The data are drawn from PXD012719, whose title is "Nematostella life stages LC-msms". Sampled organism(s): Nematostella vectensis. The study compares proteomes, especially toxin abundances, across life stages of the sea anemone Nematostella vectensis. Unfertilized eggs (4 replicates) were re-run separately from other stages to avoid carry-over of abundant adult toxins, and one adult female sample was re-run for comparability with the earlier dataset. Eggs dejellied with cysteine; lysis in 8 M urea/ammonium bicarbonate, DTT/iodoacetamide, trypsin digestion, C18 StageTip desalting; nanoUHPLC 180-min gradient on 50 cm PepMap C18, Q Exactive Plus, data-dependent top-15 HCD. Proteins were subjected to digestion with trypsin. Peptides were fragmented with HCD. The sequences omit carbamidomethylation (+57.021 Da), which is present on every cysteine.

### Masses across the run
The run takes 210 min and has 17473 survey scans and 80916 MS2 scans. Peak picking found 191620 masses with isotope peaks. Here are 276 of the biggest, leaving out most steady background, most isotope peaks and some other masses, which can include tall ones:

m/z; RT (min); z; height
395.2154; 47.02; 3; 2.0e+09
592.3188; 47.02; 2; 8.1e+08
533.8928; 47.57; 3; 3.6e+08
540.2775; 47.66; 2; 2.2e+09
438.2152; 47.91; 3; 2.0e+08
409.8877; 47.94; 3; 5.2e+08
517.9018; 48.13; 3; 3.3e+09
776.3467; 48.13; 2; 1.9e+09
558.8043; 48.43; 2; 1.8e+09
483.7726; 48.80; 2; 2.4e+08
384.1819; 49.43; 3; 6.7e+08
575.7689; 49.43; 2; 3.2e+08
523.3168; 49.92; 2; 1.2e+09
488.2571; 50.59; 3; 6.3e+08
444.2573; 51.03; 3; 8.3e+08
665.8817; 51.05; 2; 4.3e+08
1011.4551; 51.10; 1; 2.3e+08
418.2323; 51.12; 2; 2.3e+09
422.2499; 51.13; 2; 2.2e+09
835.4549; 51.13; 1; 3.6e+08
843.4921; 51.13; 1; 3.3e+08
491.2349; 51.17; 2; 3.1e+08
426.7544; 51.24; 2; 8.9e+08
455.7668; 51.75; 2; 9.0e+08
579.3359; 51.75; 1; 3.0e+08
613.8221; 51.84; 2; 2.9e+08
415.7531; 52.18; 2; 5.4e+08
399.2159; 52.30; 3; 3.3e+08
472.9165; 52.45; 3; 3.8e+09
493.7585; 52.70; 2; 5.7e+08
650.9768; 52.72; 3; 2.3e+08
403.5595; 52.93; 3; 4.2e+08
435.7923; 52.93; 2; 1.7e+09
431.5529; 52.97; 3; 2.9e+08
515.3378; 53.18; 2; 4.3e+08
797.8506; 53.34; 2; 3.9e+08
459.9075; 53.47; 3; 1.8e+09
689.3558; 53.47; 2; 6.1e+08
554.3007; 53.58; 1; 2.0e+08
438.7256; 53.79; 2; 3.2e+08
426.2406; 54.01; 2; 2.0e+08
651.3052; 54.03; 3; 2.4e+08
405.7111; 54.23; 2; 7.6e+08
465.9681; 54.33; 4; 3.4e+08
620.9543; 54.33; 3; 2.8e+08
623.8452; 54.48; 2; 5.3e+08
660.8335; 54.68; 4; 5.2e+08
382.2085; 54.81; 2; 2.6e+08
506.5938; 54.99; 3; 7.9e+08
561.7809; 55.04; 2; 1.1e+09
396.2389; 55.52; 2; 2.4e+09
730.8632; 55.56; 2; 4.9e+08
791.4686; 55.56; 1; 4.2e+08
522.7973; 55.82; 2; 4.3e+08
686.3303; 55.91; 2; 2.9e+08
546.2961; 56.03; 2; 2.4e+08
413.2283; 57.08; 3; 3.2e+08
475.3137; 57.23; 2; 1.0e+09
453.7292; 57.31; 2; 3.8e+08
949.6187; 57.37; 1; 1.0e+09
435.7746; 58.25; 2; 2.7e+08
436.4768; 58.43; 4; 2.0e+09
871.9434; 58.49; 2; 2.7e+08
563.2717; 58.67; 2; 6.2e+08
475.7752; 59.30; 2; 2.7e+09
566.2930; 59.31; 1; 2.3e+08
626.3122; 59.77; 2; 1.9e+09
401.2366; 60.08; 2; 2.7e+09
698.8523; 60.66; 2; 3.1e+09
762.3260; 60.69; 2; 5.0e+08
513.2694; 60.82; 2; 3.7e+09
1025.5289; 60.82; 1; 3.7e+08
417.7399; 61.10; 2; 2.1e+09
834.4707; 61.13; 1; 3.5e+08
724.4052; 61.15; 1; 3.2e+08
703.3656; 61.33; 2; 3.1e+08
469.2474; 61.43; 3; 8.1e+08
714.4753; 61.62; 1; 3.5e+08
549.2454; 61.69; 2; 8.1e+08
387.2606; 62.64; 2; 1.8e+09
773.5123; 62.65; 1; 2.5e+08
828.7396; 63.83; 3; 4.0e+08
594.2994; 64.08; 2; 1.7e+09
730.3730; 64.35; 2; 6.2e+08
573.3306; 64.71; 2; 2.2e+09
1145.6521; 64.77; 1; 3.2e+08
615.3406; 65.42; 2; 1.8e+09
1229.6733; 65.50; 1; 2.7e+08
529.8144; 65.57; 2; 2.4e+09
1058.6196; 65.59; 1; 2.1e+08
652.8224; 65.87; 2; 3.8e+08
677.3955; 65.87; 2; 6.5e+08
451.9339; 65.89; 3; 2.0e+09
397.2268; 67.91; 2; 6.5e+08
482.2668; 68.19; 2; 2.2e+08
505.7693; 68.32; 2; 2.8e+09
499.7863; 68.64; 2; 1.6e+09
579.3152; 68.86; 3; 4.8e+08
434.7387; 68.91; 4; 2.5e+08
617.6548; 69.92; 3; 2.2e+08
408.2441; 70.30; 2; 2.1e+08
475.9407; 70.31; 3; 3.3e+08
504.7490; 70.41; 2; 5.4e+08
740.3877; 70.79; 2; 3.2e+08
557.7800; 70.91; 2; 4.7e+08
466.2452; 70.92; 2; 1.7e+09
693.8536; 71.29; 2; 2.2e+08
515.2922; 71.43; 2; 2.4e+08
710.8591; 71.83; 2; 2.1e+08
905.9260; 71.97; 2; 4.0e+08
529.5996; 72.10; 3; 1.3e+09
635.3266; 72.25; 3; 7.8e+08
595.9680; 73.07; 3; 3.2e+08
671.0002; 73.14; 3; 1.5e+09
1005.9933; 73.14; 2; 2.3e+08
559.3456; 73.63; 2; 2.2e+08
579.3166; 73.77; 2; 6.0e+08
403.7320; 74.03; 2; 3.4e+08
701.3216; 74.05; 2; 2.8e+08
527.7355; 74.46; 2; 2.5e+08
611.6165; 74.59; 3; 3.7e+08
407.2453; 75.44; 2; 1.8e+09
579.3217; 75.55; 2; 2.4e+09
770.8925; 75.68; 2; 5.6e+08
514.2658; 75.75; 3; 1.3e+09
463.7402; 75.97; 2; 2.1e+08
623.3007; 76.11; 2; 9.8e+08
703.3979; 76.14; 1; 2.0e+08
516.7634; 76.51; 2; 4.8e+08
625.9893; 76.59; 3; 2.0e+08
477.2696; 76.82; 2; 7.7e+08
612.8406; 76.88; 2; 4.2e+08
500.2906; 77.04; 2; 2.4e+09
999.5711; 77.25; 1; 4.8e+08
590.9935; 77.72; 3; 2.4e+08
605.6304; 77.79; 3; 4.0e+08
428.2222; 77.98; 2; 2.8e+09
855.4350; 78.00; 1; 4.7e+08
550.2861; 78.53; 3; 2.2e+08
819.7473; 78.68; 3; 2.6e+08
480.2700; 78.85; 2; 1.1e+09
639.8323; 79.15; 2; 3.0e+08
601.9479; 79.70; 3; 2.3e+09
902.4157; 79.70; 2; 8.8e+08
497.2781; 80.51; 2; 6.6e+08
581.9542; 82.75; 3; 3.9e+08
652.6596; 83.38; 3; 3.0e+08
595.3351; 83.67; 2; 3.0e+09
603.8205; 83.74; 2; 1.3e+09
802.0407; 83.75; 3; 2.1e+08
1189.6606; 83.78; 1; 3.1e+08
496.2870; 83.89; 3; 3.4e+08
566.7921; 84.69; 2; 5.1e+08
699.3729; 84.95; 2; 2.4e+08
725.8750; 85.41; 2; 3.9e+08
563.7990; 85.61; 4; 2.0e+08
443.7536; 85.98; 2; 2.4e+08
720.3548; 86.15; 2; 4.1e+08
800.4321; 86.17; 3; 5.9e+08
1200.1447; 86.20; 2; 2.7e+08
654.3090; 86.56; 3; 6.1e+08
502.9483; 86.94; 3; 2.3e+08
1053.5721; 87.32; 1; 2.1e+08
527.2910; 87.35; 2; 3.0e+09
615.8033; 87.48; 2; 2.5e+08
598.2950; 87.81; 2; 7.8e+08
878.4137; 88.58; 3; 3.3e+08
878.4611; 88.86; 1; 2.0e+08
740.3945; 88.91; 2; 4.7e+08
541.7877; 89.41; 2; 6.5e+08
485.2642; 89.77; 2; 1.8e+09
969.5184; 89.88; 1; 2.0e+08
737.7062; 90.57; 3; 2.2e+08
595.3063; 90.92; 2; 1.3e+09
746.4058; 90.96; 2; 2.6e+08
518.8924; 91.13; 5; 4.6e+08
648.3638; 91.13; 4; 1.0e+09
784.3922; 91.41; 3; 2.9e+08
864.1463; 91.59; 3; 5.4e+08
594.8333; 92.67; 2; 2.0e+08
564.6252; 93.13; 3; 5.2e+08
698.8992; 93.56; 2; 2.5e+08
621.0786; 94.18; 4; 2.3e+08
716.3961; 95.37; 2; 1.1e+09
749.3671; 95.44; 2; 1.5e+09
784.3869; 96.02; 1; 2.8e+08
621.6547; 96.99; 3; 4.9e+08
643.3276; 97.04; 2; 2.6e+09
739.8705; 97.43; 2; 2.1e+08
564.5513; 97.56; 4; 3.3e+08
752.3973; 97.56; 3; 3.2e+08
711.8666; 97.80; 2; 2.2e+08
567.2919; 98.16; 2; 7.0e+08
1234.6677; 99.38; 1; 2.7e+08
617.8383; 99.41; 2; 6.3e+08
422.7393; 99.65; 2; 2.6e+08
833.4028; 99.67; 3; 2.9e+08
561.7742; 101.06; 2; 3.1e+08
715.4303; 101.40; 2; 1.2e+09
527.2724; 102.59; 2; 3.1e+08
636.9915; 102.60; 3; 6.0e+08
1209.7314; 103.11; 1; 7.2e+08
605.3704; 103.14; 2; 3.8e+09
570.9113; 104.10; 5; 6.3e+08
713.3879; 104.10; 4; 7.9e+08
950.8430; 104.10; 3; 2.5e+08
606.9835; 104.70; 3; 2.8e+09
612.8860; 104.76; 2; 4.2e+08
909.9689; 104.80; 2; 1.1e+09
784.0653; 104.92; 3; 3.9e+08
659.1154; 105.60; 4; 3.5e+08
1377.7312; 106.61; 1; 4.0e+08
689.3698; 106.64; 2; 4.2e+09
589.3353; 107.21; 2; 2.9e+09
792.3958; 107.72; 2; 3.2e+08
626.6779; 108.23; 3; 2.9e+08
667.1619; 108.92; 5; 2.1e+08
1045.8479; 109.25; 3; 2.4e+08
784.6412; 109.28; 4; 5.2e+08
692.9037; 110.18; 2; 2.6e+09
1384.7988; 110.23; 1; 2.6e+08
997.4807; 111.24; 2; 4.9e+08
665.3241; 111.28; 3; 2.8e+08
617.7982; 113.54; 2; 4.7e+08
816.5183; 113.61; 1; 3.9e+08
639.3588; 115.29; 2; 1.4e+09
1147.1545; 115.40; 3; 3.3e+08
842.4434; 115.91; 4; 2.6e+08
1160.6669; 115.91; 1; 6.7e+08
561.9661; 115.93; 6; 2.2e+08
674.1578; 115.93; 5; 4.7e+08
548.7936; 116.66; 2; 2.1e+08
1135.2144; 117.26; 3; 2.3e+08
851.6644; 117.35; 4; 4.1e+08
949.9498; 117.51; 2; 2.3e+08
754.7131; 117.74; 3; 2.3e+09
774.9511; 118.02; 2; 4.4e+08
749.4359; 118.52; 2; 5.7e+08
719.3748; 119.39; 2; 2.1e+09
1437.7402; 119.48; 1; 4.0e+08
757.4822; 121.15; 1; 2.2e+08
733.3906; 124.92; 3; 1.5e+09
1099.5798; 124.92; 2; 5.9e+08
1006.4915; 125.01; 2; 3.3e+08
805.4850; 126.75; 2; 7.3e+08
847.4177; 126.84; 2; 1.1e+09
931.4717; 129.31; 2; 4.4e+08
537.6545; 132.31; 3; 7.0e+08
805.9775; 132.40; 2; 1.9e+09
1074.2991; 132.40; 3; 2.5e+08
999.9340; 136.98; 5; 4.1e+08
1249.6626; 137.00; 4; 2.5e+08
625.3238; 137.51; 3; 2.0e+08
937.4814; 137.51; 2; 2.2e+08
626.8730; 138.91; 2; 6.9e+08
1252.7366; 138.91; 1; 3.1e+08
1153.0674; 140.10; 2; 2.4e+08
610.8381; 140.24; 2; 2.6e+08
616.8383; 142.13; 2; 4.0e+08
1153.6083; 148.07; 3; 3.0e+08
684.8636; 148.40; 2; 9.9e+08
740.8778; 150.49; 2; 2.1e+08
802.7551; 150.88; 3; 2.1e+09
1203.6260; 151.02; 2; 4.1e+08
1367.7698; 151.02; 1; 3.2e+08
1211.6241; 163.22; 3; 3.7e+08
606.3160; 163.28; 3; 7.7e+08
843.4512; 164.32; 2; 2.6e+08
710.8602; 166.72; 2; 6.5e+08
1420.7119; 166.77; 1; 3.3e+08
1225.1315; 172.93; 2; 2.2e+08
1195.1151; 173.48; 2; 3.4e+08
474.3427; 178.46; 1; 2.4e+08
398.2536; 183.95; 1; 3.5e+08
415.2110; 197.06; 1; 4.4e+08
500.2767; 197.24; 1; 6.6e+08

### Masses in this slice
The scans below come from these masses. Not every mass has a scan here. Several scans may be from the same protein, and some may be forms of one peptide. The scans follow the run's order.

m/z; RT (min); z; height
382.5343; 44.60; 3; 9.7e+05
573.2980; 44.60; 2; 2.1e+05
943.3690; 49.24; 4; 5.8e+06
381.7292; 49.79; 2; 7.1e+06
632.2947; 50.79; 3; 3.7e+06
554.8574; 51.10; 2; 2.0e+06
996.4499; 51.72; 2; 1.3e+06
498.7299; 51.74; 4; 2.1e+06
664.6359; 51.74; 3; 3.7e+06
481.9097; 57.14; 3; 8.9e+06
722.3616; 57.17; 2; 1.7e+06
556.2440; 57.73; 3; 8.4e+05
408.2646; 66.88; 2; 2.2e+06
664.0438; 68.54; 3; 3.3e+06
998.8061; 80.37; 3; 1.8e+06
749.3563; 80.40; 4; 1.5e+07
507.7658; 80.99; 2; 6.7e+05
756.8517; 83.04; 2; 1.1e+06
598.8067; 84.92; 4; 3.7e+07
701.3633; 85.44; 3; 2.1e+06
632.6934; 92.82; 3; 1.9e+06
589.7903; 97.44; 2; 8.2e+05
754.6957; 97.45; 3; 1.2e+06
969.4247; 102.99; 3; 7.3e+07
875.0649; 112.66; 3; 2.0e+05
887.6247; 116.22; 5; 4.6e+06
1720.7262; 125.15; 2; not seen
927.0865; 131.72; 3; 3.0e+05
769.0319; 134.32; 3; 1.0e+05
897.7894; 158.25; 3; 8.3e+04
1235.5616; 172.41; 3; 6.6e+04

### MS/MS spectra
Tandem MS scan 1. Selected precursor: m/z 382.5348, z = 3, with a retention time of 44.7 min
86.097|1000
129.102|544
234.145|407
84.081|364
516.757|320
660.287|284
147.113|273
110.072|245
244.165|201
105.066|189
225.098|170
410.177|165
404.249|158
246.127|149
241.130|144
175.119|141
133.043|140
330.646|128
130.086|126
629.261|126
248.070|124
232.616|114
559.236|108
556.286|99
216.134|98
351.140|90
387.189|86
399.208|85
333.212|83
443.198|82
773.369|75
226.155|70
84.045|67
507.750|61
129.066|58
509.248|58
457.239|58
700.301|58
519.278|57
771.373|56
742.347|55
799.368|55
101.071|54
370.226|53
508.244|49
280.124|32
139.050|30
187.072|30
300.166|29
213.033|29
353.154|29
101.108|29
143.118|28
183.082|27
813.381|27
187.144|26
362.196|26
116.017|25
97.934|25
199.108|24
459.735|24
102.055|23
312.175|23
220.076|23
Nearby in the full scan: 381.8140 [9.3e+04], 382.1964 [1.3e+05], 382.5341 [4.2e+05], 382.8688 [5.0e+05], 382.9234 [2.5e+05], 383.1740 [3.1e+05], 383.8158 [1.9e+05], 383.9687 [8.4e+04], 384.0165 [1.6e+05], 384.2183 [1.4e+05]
Peak assignments: immonium K-NH3 at 84.081 | immonium L/I at 86.097 | immonium K at 101.108 | y1-H2O at 129.102 | y1-NH3 at 130.086 | y1 at 147.113 | y2-H2O at 216.134 | y2 at 234.145 | y3 at 333.212 | y4 at 404.249 | int. NRGD at 443.198 | y9^2 at 459.735 | y10-H2O^2 at 507.750 | y10-NH3^2 at 508.244 | y10^2 at 516.757 | y5 at 519.278 | b5 at 556.286 | b7 at 742.347 | b8 at 813.381
Leading candidate: LNRGDADAVSK
Assignment confidence: 0.99
Source protein: protein-ribulosamine 3-kinase (NEMVEDRAFT_v1g166358, A7S4K9)

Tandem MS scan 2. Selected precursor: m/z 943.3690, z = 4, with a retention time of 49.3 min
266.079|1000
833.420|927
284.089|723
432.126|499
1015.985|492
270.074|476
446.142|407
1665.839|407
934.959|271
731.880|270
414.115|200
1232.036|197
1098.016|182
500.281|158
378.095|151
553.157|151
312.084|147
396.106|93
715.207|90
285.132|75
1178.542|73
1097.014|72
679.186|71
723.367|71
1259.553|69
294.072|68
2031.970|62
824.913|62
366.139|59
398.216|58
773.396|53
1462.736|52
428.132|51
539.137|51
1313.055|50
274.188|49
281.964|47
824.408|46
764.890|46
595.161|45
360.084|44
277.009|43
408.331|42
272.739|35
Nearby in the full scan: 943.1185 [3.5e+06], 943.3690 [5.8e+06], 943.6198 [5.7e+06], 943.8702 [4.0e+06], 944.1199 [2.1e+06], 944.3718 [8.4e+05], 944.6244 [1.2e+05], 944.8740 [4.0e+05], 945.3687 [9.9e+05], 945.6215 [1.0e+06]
Peak assignments: no ion series assigned
Leading candidate: no peptide assigned

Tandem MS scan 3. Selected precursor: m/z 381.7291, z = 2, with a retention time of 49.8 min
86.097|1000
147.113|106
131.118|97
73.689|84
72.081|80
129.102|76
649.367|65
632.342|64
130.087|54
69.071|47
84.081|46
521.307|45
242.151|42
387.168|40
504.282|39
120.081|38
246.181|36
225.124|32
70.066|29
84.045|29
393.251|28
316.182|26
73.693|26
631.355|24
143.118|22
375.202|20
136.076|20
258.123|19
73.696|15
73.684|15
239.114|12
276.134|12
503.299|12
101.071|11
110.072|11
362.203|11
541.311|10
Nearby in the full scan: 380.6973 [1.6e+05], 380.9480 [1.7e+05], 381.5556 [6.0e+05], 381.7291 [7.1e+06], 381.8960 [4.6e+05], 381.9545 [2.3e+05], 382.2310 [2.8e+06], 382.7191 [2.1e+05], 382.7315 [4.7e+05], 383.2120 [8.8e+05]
Peak assignments: immonium Q-NH3 at 84.045 | immonium K-NH3 at 84.081 | immonium L/I at 86.097 | immonium Q at 101.071 | immonium F at 120.081 | y1-H2O at 129.102 | y1-NH3 at 130.087 | y1 at 147.113 | b2-NH3 at 225.124 | b2 at 242.151 | int. GIFG at 375.202 | y5-NH3 at 504.282 | y5 at 521.307 | b5-H2O at 541.311 | y6-NH3 at 632.342 | y6 at 649.367
Leading candidate: LQGIFGK
Assignment confidence: 0.50
Source protein: alpha-1,6-mannosyl-glycoprotein 6-beta-N-acetylglucosaminyltransferase (NEMVEDRAFT_v1g158262, A7RGB4), if the peptide is right

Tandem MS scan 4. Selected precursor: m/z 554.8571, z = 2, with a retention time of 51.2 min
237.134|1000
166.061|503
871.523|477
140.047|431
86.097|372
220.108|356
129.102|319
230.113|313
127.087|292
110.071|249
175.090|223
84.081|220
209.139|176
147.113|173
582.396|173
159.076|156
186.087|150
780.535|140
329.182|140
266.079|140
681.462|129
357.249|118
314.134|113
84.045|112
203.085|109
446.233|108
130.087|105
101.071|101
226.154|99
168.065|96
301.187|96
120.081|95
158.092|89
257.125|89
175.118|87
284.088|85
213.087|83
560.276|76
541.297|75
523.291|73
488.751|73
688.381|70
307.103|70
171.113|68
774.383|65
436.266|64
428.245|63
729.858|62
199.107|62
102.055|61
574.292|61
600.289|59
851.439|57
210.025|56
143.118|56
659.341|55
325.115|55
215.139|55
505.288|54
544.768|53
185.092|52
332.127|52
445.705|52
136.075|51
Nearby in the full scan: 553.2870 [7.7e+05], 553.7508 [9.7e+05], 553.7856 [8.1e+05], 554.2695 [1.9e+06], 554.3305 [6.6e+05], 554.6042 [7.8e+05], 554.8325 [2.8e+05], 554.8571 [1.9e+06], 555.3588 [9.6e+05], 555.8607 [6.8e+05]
Peak assignments: immonium K-NH3 at 84.081 | immonium L/I at 86.097 | y1-H2O at 129.102 | y1-NH3 at 130.087 | y1 at 147.113 | b2 at 159.076 | b3 at 230.113 | a4 at 301.187 | b4 at 329.182 | y3 at 357.249 | b5 at 428.245 | y5 at 582.396 | y6 at 681.462 | y7 at 780.535
Leading candidate: TGAVVVPKPIK
Assignment confidence: 0.99
Source protein: protein-ribulosamine 3-kinase (NEMVEDRAFT_v1g166358, A7S4K9)

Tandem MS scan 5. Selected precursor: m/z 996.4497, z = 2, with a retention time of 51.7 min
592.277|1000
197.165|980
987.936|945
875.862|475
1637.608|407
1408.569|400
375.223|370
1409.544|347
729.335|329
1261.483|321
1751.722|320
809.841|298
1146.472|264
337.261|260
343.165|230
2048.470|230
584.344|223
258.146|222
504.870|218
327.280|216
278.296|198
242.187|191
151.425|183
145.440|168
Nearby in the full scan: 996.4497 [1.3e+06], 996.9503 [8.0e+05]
Peak assignments: b2 at 242.187 | y2-H2O at 258.146 | a3 at 327.280 | b3-H2O at 337.261 | y3 at 375.223 | b5 at 584.344 | y5 at 592.277 | y6 at 729.335 | y14^2 at 875.862 | parent-NH3^2 at 987.936 | y9 at 1146.472 | y10 at 1261.483 | y11 at 1408.569 | y13 at 1637.608
Leading candidate: KILNDFDEQCHGCVEK
Assignment confidence: 0.99
Source protein: Mesencephalic astrocyte-derived neurotrophic factor homolog (NEMVEDRAFT_v1g84327, A7RKA3)

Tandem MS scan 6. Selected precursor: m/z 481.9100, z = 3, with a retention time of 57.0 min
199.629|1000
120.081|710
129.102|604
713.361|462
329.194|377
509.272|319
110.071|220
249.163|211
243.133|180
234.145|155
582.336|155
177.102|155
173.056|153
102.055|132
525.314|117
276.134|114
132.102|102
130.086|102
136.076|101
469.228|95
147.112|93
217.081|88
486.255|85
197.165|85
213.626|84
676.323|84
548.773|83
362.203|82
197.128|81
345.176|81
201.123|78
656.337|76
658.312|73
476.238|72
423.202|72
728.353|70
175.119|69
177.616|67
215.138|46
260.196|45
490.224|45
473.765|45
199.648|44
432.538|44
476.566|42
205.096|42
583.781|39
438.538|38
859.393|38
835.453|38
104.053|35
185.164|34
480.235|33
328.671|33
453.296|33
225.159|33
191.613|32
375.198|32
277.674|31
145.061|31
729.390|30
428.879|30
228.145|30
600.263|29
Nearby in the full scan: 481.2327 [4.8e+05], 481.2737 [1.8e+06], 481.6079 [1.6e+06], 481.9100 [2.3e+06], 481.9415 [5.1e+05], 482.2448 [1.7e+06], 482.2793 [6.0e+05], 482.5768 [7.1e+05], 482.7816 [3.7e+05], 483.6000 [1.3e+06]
Peak assignments: immonium E at 102.055 | immonium M at 104.053 | immonium H at 110.071 | y1 at 132.102 | b2-NH3 at 225.159 | y2-H2O at 243.133 | b4-NH3 at 469.228 | parent-NH3^3 at 476.238 | b4 at 486.255 | b9^2 at 548.773 | b10-NH3^2 at 583.781 | y5 at 600.263 | y11^2 at 658.312 | y6 at 728.353 | y7 at 859.393
Leading candidate: KIEDVMKDHSEL
Assignment confidence: 0.90
Source protein: Mesencephalic astrocyte-derived neurotrophic factor homolog (NEMVEDRAFT_v1g84327, A7RKA3)

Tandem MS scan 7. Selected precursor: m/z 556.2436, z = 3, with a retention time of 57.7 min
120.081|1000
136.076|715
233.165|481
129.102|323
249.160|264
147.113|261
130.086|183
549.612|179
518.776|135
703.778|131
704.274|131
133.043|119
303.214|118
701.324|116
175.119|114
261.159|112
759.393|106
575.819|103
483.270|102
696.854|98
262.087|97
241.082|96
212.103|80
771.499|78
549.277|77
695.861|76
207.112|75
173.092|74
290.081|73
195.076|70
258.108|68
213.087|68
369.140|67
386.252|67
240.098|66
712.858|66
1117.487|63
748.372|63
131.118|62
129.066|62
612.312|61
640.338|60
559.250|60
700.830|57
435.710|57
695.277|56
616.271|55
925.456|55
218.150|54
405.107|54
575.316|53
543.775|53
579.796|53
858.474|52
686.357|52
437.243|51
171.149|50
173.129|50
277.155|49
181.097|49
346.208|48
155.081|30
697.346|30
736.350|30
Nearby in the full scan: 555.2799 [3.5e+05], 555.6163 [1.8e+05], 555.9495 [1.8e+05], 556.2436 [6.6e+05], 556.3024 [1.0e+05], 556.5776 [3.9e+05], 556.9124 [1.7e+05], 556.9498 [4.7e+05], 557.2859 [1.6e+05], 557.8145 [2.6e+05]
Peak assignments: immonium F at 120.081 | y1-H2O at 129.102 | y1-NH3 at 130.086 | immonium C(cam) at 133.043 | y1 at 147.113 | y2 at 218.150 | a2 at 233.165 | b2 at 261.159 | y3 at 346.208 | int. CED at 405.107 | y7-NH3^2 at 435.710 | y4 at 483.270 | y9^2 at 559.250 | y5 at 612.312 | y11-NH3^2 at 695.277 | y11^2 at 703.778 | y11^2 iso1 at 704.274 | y9 at 1117.487
Leading candidate: FLCEDDQFEHQAK
Assignment confidence: 0.99
Source protein: Zinc finger protein 330 (NEMVEDRAFT_v1g53521, A7SH11)

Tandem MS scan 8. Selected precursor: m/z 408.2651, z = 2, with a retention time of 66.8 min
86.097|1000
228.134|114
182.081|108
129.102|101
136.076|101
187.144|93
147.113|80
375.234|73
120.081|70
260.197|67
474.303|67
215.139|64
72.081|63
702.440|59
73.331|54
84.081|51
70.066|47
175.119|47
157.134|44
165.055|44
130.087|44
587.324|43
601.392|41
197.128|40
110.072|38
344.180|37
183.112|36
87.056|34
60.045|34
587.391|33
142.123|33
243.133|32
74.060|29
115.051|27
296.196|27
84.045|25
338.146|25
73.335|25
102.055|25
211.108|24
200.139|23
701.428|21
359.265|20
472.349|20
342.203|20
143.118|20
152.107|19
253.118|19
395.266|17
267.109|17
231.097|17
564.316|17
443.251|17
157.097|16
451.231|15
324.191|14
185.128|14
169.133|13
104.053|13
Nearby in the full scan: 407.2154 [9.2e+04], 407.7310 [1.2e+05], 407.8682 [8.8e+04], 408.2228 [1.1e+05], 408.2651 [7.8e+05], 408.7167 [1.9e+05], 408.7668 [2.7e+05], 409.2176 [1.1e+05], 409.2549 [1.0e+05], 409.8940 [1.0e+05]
Peak assignments: immonium V at 72.081 | immonium T at 74.060 | immonium E-H2O at 84.045 | immonium K-NH3 at 84.081 | immonium L/I at 86.097 | immonium E at 102.055 | y1-H2O at 129.102 | y1-NH3 at 130.087 | y1 at 147.113 | a2 at 187.144 | b2-H2O at 197.128 | b2 at 215.139 | int. TE at 231.097 | int. EL at 243.133 | y2 at 260.197 | int. ELV-H2O at 324.191 | int. ELV at 342.203 | b3 at 344.180 | y3 at 359.265 | int. TELV at 443.251 | y4 at 472.349 | y5 at 601.392 | y6 at 702.440
Leading candidate: LTELVLK
Assignment confidence: 0.99
Source protein: Aspartyl aminopeptidase (NEMVEDRAFT_v1g238321, A7RHL4)

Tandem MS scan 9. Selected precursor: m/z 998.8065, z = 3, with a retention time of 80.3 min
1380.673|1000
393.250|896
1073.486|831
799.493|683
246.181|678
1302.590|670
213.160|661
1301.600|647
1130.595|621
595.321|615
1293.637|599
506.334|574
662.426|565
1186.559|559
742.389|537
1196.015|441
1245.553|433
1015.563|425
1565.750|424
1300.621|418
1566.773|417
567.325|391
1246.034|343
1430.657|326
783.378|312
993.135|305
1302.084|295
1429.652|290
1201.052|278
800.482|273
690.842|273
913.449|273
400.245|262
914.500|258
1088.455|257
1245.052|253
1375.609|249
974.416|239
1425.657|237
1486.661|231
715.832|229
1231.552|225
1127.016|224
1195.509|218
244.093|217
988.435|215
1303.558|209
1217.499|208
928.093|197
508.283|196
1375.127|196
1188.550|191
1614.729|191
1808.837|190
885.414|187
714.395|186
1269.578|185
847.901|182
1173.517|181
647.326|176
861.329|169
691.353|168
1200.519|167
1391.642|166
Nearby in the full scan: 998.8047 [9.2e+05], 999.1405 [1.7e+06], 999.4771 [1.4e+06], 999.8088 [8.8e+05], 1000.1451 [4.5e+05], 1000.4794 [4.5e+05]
Peak assignments: b2 at 213.160 | int. NE at 244.093 | y2 at 246.181 | y3 at 393.250 | y7^2 at 400.245 | y4 at 506.334 | y9^2 at 508.283 | a6 at 567.325 | b6 at 595.321 | y11^2 at 647.326 | y6 at 662.426 | y12^2 at 690.842 | a7 at 714.395 | b7 at 742.389 | y14^2 at 783.378 | y7 at 799.493 | y15^2 at 847.901 | b10 at 913.449 | y8 at 914.500 | y26^3 at 928.093 | parent-NH3^3 at 993.135 | y9 at 1015.563 | b11 at 1073.486 | y21^2 at 1127.016 | y10 at 1130.595 | b12 at 1186.559 | b23^2 at 1195.509 | b23^2 iso1 at 1196.015 | b24^2 at 1245.052 | b24^2 iso1 at 1245.553 | y11 at 1293.637 | b13 at 1300.621 | b25^2 at 1301.600 | b26^2 at 1375.127 | y12 at 1380.673 | y26^2 at 1391.642 | b14 at 1429.652 | b14 iso1 at 1430.657 | b15 at 1486.661 | y14 at 1565.750 | b16 at 1614.729 | y16 at 1808.837
Leading candidate: LVSTGHFGGGCINEGQSYDTDHGVIFVK
Assignment confidence: 0.99
Source protein: protein-ribulosamine 3-kinase (NEMVEDRAFT_v1g166358, A7S4K9)

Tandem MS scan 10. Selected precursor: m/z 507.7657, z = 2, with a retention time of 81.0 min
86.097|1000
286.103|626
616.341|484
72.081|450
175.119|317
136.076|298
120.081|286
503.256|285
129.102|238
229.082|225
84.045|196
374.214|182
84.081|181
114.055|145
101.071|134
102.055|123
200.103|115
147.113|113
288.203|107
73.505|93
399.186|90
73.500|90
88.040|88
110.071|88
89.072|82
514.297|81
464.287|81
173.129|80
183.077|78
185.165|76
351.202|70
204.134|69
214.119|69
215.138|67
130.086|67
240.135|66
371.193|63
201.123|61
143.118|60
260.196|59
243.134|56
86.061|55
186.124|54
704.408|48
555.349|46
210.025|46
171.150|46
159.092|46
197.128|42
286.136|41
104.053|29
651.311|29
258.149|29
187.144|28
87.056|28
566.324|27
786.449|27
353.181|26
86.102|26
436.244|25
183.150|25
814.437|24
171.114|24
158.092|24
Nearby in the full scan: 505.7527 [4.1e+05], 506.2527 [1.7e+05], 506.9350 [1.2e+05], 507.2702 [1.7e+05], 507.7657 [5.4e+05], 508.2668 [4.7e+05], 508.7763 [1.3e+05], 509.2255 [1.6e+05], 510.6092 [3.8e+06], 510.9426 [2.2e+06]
Peak assignments: immonium E-H2O at 84.045 | a1 at 86.061 | immonium L/I at 86.097 | immonium D at 88.040 | immonium Q at 101.071 | immonium E at 102.055 | b1 at 114.055 | int. GL-CO at 143.118 | y1-NH3 at 158.092 | int. GL at 171.114 | y1 at 175.119 | int. AQ at 200.103 | int. IE-CO at 215.138 | b2 at 229.082 | int. IE at 243.134 | b3 at 286.103 | a4 at 371.193 | y3 at 374.214 | b4 at 399.186 | y4 at 503.256 | y5 at 616.341 | y7 at 786.449
Leading candidate: (ac)-ADGLIEAQR
Assignment confidence: 0.99
Source protein: tRNA (adenine(58)-N(1))-methyltransferase non-catalytic subunit TRM6 (NEMVEDRAFT_v1g119805, A7SIP3)

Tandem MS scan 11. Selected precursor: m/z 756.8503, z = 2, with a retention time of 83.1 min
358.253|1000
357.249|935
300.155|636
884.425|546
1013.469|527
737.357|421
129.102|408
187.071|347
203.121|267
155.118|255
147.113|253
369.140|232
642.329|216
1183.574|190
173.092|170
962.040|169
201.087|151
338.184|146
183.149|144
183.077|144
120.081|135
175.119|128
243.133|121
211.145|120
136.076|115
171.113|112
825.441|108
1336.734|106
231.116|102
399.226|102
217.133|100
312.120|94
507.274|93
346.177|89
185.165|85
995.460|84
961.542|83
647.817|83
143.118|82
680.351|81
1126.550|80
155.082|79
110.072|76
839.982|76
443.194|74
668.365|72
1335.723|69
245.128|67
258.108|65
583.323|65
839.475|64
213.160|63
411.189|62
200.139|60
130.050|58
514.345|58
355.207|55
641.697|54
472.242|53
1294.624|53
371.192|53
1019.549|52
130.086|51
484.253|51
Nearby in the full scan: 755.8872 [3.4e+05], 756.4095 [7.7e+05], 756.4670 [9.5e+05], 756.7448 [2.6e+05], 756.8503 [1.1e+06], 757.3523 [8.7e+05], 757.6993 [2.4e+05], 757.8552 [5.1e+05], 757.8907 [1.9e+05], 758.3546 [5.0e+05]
Peak assignments: immonium F at 120.081 | immonium Y at 136.076 | a2 at 173.092 | y1 at 175.119 | b2-H2O at 183.077 | b2 at 201.087 | int. AEG at 258.108 | int. EGL at 300.155 | b3-H2O at 312.120 | y2 at 338.184 | b4-H2O at 369.140 | int. AEGL at 371.192 | y6 at 737.357 | y7 at 884.425 | y8-H2O at 995.460 | y8 at 1013.469 | y9 at 1126.550 | y10 at 1183.574
Leading candidate: EAEGLEFGNEVYR
Assignment confidence: 0.99
Source protein: mRNA (guanine-N(7))-methyltransferase (NEMVEDRAFT_v1g12461, A7S6Z4)

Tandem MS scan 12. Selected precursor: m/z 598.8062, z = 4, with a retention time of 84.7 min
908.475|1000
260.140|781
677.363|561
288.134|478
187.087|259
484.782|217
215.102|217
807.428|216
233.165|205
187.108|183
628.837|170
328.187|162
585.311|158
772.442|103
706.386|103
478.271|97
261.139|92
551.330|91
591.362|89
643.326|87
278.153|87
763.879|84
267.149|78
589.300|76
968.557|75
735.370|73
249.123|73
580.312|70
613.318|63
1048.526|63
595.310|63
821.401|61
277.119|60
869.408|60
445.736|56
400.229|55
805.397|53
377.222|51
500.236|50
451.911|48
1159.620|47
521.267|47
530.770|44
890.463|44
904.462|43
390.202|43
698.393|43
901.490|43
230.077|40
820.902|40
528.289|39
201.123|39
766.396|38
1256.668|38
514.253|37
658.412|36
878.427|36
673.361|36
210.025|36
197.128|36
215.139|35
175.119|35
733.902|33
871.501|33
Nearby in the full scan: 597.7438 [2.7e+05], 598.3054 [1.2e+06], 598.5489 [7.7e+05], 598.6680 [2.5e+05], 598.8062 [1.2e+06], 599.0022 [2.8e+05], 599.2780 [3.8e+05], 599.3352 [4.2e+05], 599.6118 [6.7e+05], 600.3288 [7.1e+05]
Peak assignments: a2 at 233.165 | y4-NH3^2 at 288.134 | b3 at 390.202 | y8^2 at 521.267 | y10^2 at 643.326 | y12^2 at 735.370 | y13^2 at 763.879 | y6 at 805.397 | y14^2 at 820.902 | y14^2 iso1 at 821.401 | y15-NH3^2 at 869.408 | y7 at 904.462
Leading candidate: FIEFVNNGPSPFHVVNECRK isolated at M+2
Assignment confidence: 0.65
Runners-up: FIEFVNN(deam)GPSPFHVVNECRK isolated at M+1 0.15; FIEFVN(deam)NGPSPFHVVNECRK isolated at M+1 0.05
The 1 Da shift has two readings: isotope or deamidation.
Source protein: Aspartyl aminopeptidase (NEMVEDRAFT_v1g238321, A7RHL4)

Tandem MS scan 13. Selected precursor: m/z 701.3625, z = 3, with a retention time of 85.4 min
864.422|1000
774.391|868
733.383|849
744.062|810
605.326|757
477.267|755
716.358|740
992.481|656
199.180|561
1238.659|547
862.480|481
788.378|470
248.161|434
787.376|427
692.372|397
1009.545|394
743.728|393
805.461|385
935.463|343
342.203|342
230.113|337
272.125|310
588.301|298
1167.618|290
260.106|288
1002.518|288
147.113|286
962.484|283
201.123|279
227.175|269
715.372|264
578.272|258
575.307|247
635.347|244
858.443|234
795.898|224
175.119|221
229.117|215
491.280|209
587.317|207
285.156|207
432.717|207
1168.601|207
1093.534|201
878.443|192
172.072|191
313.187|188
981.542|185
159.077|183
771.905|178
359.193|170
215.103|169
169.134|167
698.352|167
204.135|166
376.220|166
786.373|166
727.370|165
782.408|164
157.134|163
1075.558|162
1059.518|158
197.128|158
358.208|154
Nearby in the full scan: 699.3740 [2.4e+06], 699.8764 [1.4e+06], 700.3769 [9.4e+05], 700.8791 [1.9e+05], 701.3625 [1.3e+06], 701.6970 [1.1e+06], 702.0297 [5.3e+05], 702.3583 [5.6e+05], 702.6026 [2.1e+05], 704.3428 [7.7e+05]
Peak assignments: y1 at 147.113 | int. TG at 159.077 | int. IL-CO at 199.180 | int. IL at 227.175 | int. QT at 230.113 | y2 at 248.161 | int. MQ at 260.106 | b3 at 272.125 | y3-H2O at 358.208 | y3-NH3 at 359.193 | y3 at 376.220 | y7^2 at 432.717 | y4 at 477.267 | b12-H2O^2 at 575.307 | y5-H2O at 587.317 | y5-NH3 at 588.301 | y5 at 605.326 | b6 at 635.347 | b7 at 692.372 | y6-H2O at 715.372 | y6-NH3 at 716.358 | y6 at 733.383 | b8 at 805.461 | b9 at 862.480 | y7 at 864.422 | y8 at 935.463 | y9 at 992.481 | b10 at 1009.545 | y10 at 1093.534 | b12 at 1167.618 | b13 at 1238.659
Leading candidate: AAEILHGLGFTGAMQQTQTK
Assignment confidence: 0.99
Source protein: ATP-binding cassette sub-family F member 2 (NEMVEDRAFT_v1g244883, A7SFE5)

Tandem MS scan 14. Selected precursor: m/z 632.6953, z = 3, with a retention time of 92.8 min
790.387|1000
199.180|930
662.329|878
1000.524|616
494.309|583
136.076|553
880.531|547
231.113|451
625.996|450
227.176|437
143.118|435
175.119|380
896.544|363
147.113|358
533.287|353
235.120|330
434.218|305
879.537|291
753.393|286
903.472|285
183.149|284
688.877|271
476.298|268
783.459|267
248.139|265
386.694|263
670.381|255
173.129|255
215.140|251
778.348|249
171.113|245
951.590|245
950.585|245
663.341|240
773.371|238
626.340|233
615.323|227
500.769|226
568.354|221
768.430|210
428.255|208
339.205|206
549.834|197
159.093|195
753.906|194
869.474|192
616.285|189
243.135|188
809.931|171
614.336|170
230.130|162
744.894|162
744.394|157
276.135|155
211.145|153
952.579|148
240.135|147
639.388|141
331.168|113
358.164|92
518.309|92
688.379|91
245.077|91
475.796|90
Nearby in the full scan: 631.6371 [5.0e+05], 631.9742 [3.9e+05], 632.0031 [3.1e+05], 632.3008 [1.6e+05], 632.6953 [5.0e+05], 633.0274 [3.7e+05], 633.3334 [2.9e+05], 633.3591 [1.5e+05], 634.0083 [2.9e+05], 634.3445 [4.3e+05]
Peak assignments: y1 at 175.119 | a2 at 199.180 | b2 at 227.176 | int. PLQ at 339.205 | y6-H2O^2 at 386.694 | y3 at 434.218 | y8^2 at 500.769 | y4 at 533.287 | y5 at 662.329 | b7 at 783.459 | y6 at 790.387 | b8 at 896.544 | y7 at 903.472 | y8 at 1000.524
Leading candidate: LIAEKVELPLQEVCVR
Assignment confidence: 0.99
Source protein: Aspartyl aminopeptidase (NEMVEDRAFT_v1g238321, A7RHL4)

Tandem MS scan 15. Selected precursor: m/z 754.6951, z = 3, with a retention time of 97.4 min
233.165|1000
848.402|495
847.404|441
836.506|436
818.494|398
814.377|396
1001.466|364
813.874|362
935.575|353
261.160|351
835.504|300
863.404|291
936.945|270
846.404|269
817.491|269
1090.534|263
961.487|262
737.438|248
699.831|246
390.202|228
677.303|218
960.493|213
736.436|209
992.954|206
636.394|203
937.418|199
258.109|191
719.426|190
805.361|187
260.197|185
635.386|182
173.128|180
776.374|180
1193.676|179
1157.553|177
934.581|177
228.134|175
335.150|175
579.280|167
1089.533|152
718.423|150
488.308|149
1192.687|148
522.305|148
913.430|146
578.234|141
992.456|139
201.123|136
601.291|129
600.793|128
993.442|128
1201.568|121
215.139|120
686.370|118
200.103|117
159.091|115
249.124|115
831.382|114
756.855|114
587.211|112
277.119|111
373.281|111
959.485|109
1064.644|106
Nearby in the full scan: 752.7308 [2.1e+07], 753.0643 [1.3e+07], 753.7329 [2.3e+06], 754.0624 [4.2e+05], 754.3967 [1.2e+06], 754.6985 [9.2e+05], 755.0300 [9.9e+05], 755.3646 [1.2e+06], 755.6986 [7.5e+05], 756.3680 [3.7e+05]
Peak assignments: a2 at 233.165 | int. EF-CO at 249.124 | b2 at 261.160 | int. EF at 277.119 | y2 at 335.150 | b3 at 390.202 | y4 at 578.234 | y9^2 at 579.280 | y5 at 677.303 | y12^2 at 699.831 | y13^2 at 756.855 | y6 at 776.374 | y14-NH3^2 at 805.361 | y14^2 at 813.874 | y14^2 iso1 at 814.377 | b7-NH3 at 847.404 | y15^2 at 863.404 | y7 at 913.430 | y16^2 at 936.945 | y17-H2O^2 at 992.456 | y17-NH3^2 at 992.954 | y17^2 at 1001.466 | y9 at 1157.553
Leading candidate: FIEFVNNGPSPFHVVNECR
Assignment confidence: 0.99
Source protein: Aspartyl aminopeptidase (NEMVEDRAFT_v1g238321, A7RHL4)

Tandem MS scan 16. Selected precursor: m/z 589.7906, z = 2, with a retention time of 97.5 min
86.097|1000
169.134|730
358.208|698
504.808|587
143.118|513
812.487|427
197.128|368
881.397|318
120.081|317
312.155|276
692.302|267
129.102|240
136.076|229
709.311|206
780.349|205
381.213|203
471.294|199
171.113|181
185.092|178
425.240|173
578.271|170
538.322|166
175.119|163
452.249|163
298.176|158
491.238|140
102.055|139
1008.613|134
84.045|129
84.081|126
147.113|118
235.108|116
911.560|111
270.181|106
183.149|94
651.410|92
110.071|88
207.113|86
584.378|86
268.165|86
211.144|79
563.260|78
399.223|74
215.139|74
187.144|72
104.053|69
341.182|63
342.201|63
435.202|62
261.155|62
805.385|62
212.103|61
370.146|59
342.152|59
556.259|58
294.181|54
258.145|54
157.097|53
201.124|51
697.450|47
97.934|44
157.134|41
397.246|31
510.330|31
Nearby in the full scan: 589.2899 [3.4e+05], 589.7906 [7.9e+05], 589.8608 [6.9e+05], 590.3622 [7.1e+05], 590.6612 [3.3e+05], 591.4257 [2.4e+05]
Peak assignments: immonium L/I at 86.097 | immonium M at 104.053 | a2 at 157.097 | y1 at 175.119 | b2 at 185.092 | a3 at 270.181 | b3 at 298.176 | b4-H2O at 381.213 | b4 at 399.223 | b5-H2O at 452.249 | y4 at 491.238 | y5 at 578.271 | y6 at 709.311 | y7 at 780.349 | y8 at 881.397
Leading candidate: (ac)-AALTAMSGVCR
Assignment confidence: 0.90
Source protein: RPA-interacting protein (NEMVEDRAFT_v1g174335, A7SU16)

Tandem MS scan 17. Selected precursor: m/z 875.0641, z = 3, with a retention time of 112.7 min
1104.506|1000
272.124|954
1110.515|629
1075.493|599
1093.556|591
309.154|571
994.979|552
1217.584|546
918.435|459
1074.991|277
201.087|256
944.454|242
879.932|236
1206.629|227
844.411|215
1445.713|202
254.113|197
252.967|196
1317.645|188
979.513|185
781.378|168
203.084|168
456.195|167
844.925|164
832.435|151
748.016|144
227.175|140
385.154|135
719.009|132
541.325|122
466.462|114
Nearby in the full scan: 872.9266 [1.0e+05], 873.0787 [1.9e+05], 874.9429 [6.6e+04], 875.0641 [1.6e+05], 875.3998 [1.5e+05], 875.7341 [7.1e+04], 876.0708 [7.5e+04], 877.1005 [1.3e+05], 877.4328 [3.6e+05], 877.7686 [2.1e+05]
Peak assignments: b2 at 201.087 | int. AM at 203.084 | b3-H2O at 254.113 | b3 at 272.124 | b4-H2O at 385.154 | b5-H2O at 456.195 | y6 at 781.378 | y14^2 at 844.411 | y15^2 at 879.932 | y7 at 918.435 | y16^2 at 944.454 | y17^2 at 994.979 | y18^2 at 1074.991 | y18^2 iso1 at 1075.493 | y9 at 1104.506 | y19^2 at 1110.515 | y10 at 1217.584 | y12 at 1445.713
Leading candidate: EAAMACTEAIEEVIGEHYDSQLR isolated at M+1
Assignment confidence: 0.99
Source protein: Uncharacterized protein (NEMVEDRAFT_v1g93888, A7RUK7)

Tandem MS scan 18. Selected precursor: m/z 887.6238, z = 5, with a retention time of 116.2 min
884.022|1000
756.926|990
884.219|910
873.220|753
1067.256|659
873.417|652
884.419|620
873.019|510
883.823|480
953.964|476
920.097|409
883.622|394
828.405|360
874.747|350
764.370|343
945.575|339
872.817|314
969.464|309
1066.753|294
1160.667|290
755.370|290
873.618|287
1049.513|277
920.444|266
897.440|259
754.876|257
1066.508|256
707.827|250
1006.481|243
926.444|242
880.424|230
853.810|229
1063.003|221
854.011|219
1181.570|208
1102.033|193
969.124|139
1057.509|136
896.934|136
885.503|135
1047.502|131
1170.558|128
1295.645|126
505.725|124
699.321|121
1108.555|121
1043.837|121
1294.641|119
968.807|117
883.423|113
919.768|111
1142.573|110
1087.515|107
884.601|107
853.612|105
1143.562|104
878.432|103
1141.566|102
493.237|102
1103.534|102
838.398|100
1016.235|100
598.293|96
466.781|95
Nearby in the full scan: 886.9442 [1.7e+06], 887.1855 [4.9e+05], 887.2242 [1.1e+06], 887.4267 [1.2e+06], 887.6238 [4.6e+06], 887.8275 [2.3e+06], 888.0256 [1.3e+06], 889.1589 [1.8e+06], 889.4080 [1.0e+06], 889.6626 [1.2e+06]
Peak assignments: b9^2 at 505.725 | y15^3 at 598.293 | b12-NH3^2 at 699.321 | b12^2 at 707.827 | y13^2 at 754.876 | b13-H2O^2 at 755.370 | b13^2 at 764.370 | y14^2 at 828.405 | y35^5 at 873.019 | y35^5 iso1 at 873.220 | y35^5 iso2 at 873.417 | y35^5 iso3 at 873.618 | parent-H2O^5 at 883.622 | parent-NH3^5 at 883.823 | parent-NH3^5 iso1 at 884.022 | parent-NH3^5 iso2 at 884.219 | parent-NH3^5 iso3 at 884.419 | y8 at 885.503 | y15^2 at 896.934 | b15-H2O^2 at 897.440 | y22^3 at 920.097 | b22^3 at 926.444 | y16^2 at 953.964 | y23^3 at 969.124 | y23^3 iso1 at 969.464 | y25^3 at 1049.513 | b18^2 at 1102.033 | y27^3 at 1141.566 | b19^2 at 1170.558
Leading candidate: APGFDDRHNLYQLFHYLN(deam)HWNHFGSCYRPAALNIMR isolated at M+2
Assignment confidence: 0.60
Runners-up: APGFDDRHNLYQLFHYLNHWN(deam)HFGSCYRPAALNIMR isolated at M+2 0.15; APGFDDRHNLYQLFHYLNHWNHFGSCYRPAALNIMR isolated at M+3 0.10
The 1 Da shift has two readings: isotope or deamidation.
Source protein: protein-ribulosamine 3-kinase (NEMVEDRAFT_v1g166358, A7S4K9)

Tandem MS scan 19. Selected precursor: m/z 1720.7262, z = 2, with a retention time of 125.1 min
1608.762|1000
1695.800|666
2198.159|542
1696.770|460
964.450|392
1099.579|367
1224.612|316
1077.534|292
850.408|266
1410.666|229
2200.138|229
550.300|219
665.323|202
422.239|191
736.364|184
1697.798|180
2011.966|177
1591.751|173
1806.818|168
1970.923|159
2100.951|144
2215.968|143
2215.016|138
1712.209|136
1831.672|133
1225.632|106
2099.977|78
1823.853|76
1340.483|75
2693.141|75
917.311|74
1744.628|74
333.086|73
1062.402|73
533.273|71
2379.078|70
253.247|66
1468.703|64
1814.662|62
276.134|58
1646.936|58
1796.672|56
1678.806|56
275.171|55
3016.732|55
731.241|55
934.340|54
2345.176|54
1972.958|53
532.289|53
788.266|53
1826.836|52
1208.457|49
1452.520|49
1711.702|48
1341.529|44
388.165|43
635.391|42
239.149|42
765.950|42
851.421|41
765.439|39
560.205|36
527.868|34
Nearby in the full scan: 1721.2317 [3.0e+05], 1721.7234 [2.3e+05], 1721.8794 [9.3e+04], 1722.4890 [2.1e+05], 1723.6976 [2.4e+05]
Peak assignments: no ion series assigned
Leading candidate: not identified
Some peaks fit a peptide that may have been co-isolated: GLCGDMNGEQYDEFQSPTGEFLNNADQFQK, charge 2, m/z 1720.23; its peaks: y2 at 275.171 | b4 at 388.165 | y3 at 422.239 | y4 at 550.300 | y5 at 665.323 | y6 at 736.364 | y7 at 850.408 | b9 at 934.340 | y8 at 964.450 | b10 at 1062.402 | y9 at 1077.534 | b12 at 1340.483 | y12 at 1410.666 | y14 at 1608.762 | y15 at 1695.800 | y16 at 1823.853 | y17 at 1970.923 | y18 at 2099.977

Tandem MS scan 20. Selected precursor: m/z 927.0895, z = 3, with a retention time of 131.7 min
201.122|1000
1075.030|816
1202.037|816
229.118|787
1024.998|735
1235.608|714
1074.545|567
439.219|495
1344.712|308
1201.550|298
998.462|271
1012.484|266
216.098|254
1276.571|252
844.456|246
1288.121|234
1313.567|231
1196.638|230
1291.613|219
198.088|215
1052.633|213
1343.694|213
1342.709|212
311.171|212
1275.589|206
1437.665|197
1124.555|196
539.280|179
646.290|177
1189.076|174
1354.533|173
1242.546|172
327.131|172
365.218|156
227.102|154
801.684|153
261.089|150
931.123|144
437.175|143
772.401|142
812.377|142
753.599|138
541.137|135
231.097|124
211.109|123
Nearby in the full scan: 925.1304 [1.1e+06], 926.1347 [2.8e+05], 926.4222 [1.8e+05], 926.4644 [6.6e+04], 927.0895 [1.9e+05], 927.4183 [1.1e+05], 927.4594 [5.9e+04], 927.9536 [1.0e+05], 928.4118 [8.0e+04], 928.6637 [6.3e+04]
Peak assignments: a2 at 201.122 | b2-H2O at 211.109 | b2 at 229.118 | int. PGGV at 311.171 | y3 at 439.219 | int. PGGVID at 539.280 | y6 at 812.377 | y7 at 998.462 | y20^2 at 1201.550 | y9 at 1242.546 | y10 at 1313.567
Leading candidate: EVFPGGVIDKCDFADEWMELYEK isolated at M+2
Assignment confidence: 0.90
Source protein: Nudix hydrolase domain-containing protein (NEMVEDRAFT_v1g125165, A7SNP6)

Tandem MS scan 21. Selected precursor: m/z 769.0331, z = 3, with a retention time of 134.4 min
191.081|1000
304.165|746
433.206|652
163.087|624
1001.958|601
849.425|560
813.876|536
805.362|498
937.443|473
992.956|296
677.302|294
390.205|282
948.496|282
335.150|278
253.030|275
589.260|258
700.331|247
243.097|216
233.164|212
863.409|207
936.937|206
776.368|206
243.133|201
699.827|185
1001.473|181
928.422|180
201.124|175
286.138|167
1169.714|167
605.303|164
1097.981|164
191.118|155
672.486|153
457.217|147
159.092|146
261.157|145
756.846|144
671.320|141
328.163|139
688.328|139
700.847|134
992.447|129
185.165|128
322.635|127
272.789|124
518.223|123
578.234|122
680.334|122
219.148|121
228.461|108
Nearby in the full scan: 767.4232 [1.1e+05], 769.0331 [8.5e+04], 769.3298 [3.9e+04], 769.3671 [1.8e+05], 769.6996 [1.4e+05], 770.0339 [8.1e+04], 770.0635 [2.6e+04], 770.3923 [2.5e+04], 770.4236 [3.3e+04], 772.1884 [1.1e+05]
Compared with scan 15, the neutral mass is about 43.01 Da heavier. Recurring here: scan 15's y5, y6, y12^2, y13^2, y14^2, y15^2, y16^2 and y17^2. Moved by the same mass: scan 15's b3 to 433.206.
Peak assignments: a1 at 163.087 | b1 at 191.081 | int. IE at 243.133 | b2 at 304.165 | int. VNN at 328.163 | y2 at 335.150 | b3 at 433.206 | y7^2 at 457.217 | y4 at 578.234 | y11^2 at 671.320 | y5 at 677.302 | y12^2 at 699.827 | y12^2 iso1 at 700.331 | y13^2 at 756.846 | y6 at 776.368 | y14-NH3^2 at 805.362 | y14^2 at 813.876 | y15^2 at 863.409 | y16-NH3^2 at 928.422 | y16^2 at 936.937 | y17-H2O^2 at 992.447 | y17-NH3^2 at 992.956 | y17^2 at 1001.473
Leading candidate: (carb)-FIEFVNNGPSPFHVVNECR
Assignment confidence: 0.85
Source protein: Aspartyl aminopeptidase (NEMVEDRAFT_v1g238321, A7RHL4)

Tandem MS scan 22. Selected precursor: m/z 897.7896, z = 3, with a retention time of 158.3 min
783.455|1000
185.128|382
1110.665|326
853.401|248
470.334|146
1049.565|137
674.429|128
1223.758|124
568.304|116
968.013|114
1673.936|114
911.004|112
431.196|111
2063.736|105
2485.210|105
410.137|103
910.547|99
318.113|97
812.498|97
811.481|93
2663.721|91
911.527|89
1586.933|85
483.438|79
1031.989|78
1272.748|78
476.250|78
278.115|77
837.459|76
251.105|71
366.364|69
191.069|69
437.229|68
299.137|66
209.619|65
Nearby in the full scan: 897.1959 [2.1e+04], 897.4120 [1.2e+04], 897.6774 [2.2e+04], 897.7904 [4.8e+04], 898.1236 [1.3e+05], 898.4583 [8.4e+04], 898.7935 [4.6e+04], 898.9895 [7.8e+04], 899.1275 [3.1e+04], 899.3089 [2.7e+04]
Peak assignments: b2 at 185.128 | int. YN at 278.115 | int. AMD at 318.113 | int. MDY at 410.137 | b4 at 431.196 | y4 at 470.334 | y6 at 674.429 | y7 at 811.481 | y15^2 at 837.459 | y8 at 910.547 | y16^2 at 911.004 | y17^2 at 968.013 | y18^2 at 1049.565 | y10 at 1110.665 | y11 at 1223.758 | y15 at 1673.936
Leading candidate: IAMDYYNFSSEFLSIVHGFPLIK
Assignment confidence: 0.99
Source protein: tRNA (adenine(58)-N(1))-methyltransferase non-catalytic subunit TRM6 (NEMVEDRAFT_v1g119805, A7SIP3)

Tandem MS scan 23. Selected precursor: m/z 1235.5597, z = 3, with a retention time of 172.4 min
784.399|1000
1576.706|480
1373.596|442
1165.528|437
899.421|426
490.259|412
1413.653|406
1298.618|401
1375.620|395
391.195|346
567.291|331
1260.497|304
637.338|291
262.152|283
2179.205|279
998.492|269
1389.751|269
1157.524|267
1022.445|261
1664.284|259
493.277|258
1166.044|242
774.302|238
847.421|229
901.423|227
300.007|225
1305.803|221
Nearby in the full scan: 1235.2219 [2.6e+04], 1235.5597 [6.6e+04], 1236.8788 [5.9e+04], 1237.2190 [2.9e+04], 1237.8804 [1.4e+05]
Peak assignments: y2 at 262.152 | y3 at 391.195 | y4 at 490.259 | y5 at 637.338 | y6 at 784.399 | y7 at 899.421 | y8 at 998.492 | y18^2 at 1165.528 | b11 at 1260.497 | y10 at 1298.618 | b12 at 1373.596 | y11 at 1413.653 | y12 at 1576.706
Leading candidate: FGFPGITCCGYIPLNN(deam)QWYDNWVDFFVESR isolated at M+2
Assignment confidence: 0.40
Runners-up: FGFPGITCCGYIPLN(deam)NQWYDNWVDFFVESR isolated at M+2 0.35; FGFPGITCCGYIPLNNQ(deam)WYDNWVDFFVESR isolated at M+2 0.10
Source protein: protein-ribulosamine 3-kinase (NEMVEDRAFT_v1g166358, A7S4K9)

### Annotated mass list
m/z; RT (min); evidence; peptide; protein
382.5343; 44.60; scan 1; LNRGDADAVSK; protein-ribulosamine 3-kinase (A7S4K9)
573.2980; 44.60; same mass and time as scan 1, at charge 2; LNRGDADAVSK; protein-ribulosamine 3-kinase (A7S4K9)
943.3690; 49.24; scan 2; not assigned; -
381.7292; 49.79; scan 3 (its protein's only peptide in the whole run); LQGIFGK (only a guess); alpha-1,6-mannosyl-glycoprotein 6-beta-N-acetylglucosaminyltransferase (A7RGB4), if the peptide is right (rests on one peptide)
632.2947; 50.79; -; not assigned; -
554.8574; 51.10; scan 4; TGAVVVPKPIK; protein-ribulosamine 3-kinase (A7S4K9)
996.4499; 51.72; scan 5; KILNDFDEQCHGCVEK; Mesencephalic astrocyte-derived neurotrophic factor homolog (A7RKA3)
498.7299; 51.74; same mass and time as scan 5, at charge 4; KILNDFDEQCHGCVEK; Mesencephalic astrocyte-derived neurotrophic factor homolog (A7RKA3)
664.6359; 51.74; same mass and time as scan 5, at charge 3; KILNDFDEQCHGCVEK; Mesencephalic astrocyte-derived neurotrophic factor homolog (A7RKA3)
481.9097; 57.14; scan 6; KIEDVMKDHSEL; Mesencephalic astrocyte-derived neurotrophic factor homolog (A7RKA3)
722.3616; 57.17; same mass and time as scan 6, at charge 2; KIEDVMKDHSEL; Mesencephalic astrocyte-derived neurotrophic factor homolog (A7RKA3)
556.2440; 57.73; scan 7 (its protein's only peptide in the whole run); FLCEDDQFEHQAK; Zinc finger protein 330 (A7SH11) (rests on one peptide)
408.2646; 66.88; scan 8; LTELVLK; Aspartyl aminopeptidase (A7RHL4)
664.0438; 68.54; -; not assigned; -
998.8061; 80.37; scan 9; LVSTGHFGGGCINEGQSYDTDHGVIFVK; protein-ribulosamine 3-kinase (A7S4K9)
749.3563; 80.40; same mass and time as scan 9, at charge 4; LVSTGHFGGGCINEGQSYDTDHGVIFVK; protein-ribulosamine 3-kinase (A7S4K9)
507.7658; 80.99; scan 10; (ac)-ADGLIEAQR; tRNA (adenine(58)-N(1))-methyltransferase non-catalytic subunit TRM6 (A7SIP3)
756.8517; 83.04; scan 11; EAEGLEFGNEVYR; mRNA (guanine-N(7))-methyltransferase (A7S6Z4)
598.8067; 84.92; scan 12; FIEFVNNGPSPFHVVNECRK isolated at M+2 (uncertain); Aspartyl aminopeptidase (A7RHL4)
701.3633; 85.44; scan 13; AAEILHGLGFTGAMQQTQTK; ATP-binding cassette sub-family F member 2 (A7SFE5)
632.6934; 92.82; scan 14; LIAEKVELPLQEVCVR; Aspartyl aminopeptidase (A7RHL4)
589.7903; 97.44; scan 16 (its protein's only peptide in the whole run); (ac)-AALTAMSGVCR; RPA-interacting protein (A7SU16) (rests on one peptide)
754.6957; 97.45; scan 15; FIEFVNNGPSPFHVVNECR; Aspartyl aminopeptidase (A7RHL4)
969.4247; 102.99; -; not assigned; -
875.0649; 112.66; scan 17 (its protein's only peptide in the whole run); EAAMACTEAIEEVIGEHYDSQLR isolated at M+1; Uncharacterized protein (A7RUK7) (rests on one peptide)
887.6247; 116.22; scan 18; APGFDDRHNLYQLFHYLN(deam)HWNHFGSCYRPAALNIMR isolated at M+2 (uncertain); protein-ribulosamine 3-kinase (A7S4K9)
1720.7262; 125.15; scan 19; not assigned; -
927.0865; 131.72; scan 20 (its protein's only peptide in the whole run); EVFPGGVIDKCDFADEWMELYEK isolated at M+2; Nudix hydrolase domain-containing protein (A7SNP6) (rests on one peptide)
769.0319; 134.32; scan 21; (carb)-FIEFVNNGPSPFHVVNECR; Aspartyl aminopeptidase (A7RHL4)
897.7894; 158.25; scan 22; IAMDYYNFSSEFLSIVHGFPLIK; tRNA (adenine(58)-N(1))-methyltransferase non-catalytic subunit TRM6 (A7SIP3)
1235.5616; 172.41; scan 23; FGFPGITCCGYIPLNN(deam)QWYDNWVDFFVESR isolated at M+2 (uncertain); protein-ribulosamine 3-kinase (A7S4K9)

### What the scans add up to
- Scans 1, 4, 9, 18 and 23: 5 peptides of protein-ribulosamine 3-kinase (NEMVEDRAFT_v1g166358, A7S4K9). These scans cover residues 23-50, 74-84, 128-168 and 266-301 of its 306 residues.
- Scans 5 and 6: 2 peptides of Mesencephalic astrocyte-derived neurotrophic factor homolog (NEMVEDRAFT_v1g84327, A7RKA3). These scans cover residues 30-45 and 51-62 of its 62 residues.
- Scans 8, 12, 14, 15 and 21: 4 peptides of Aspartyl aminopeptidase (NEMVEDRAFT_v1g238321, A7RHL4). These scans cover residues 15-34, 312-318 and 389-404 of its 471 residues.
- Scans 10 and 22: 2 peptides of tRNA (adenine(58)-N(1))-methyltransferase non-catalytic subunit TRM6 (NEMVEDRAFT_v1g119805, A7SIP3). These scans cover residues 2-10 and 226-248 of its 413 residues.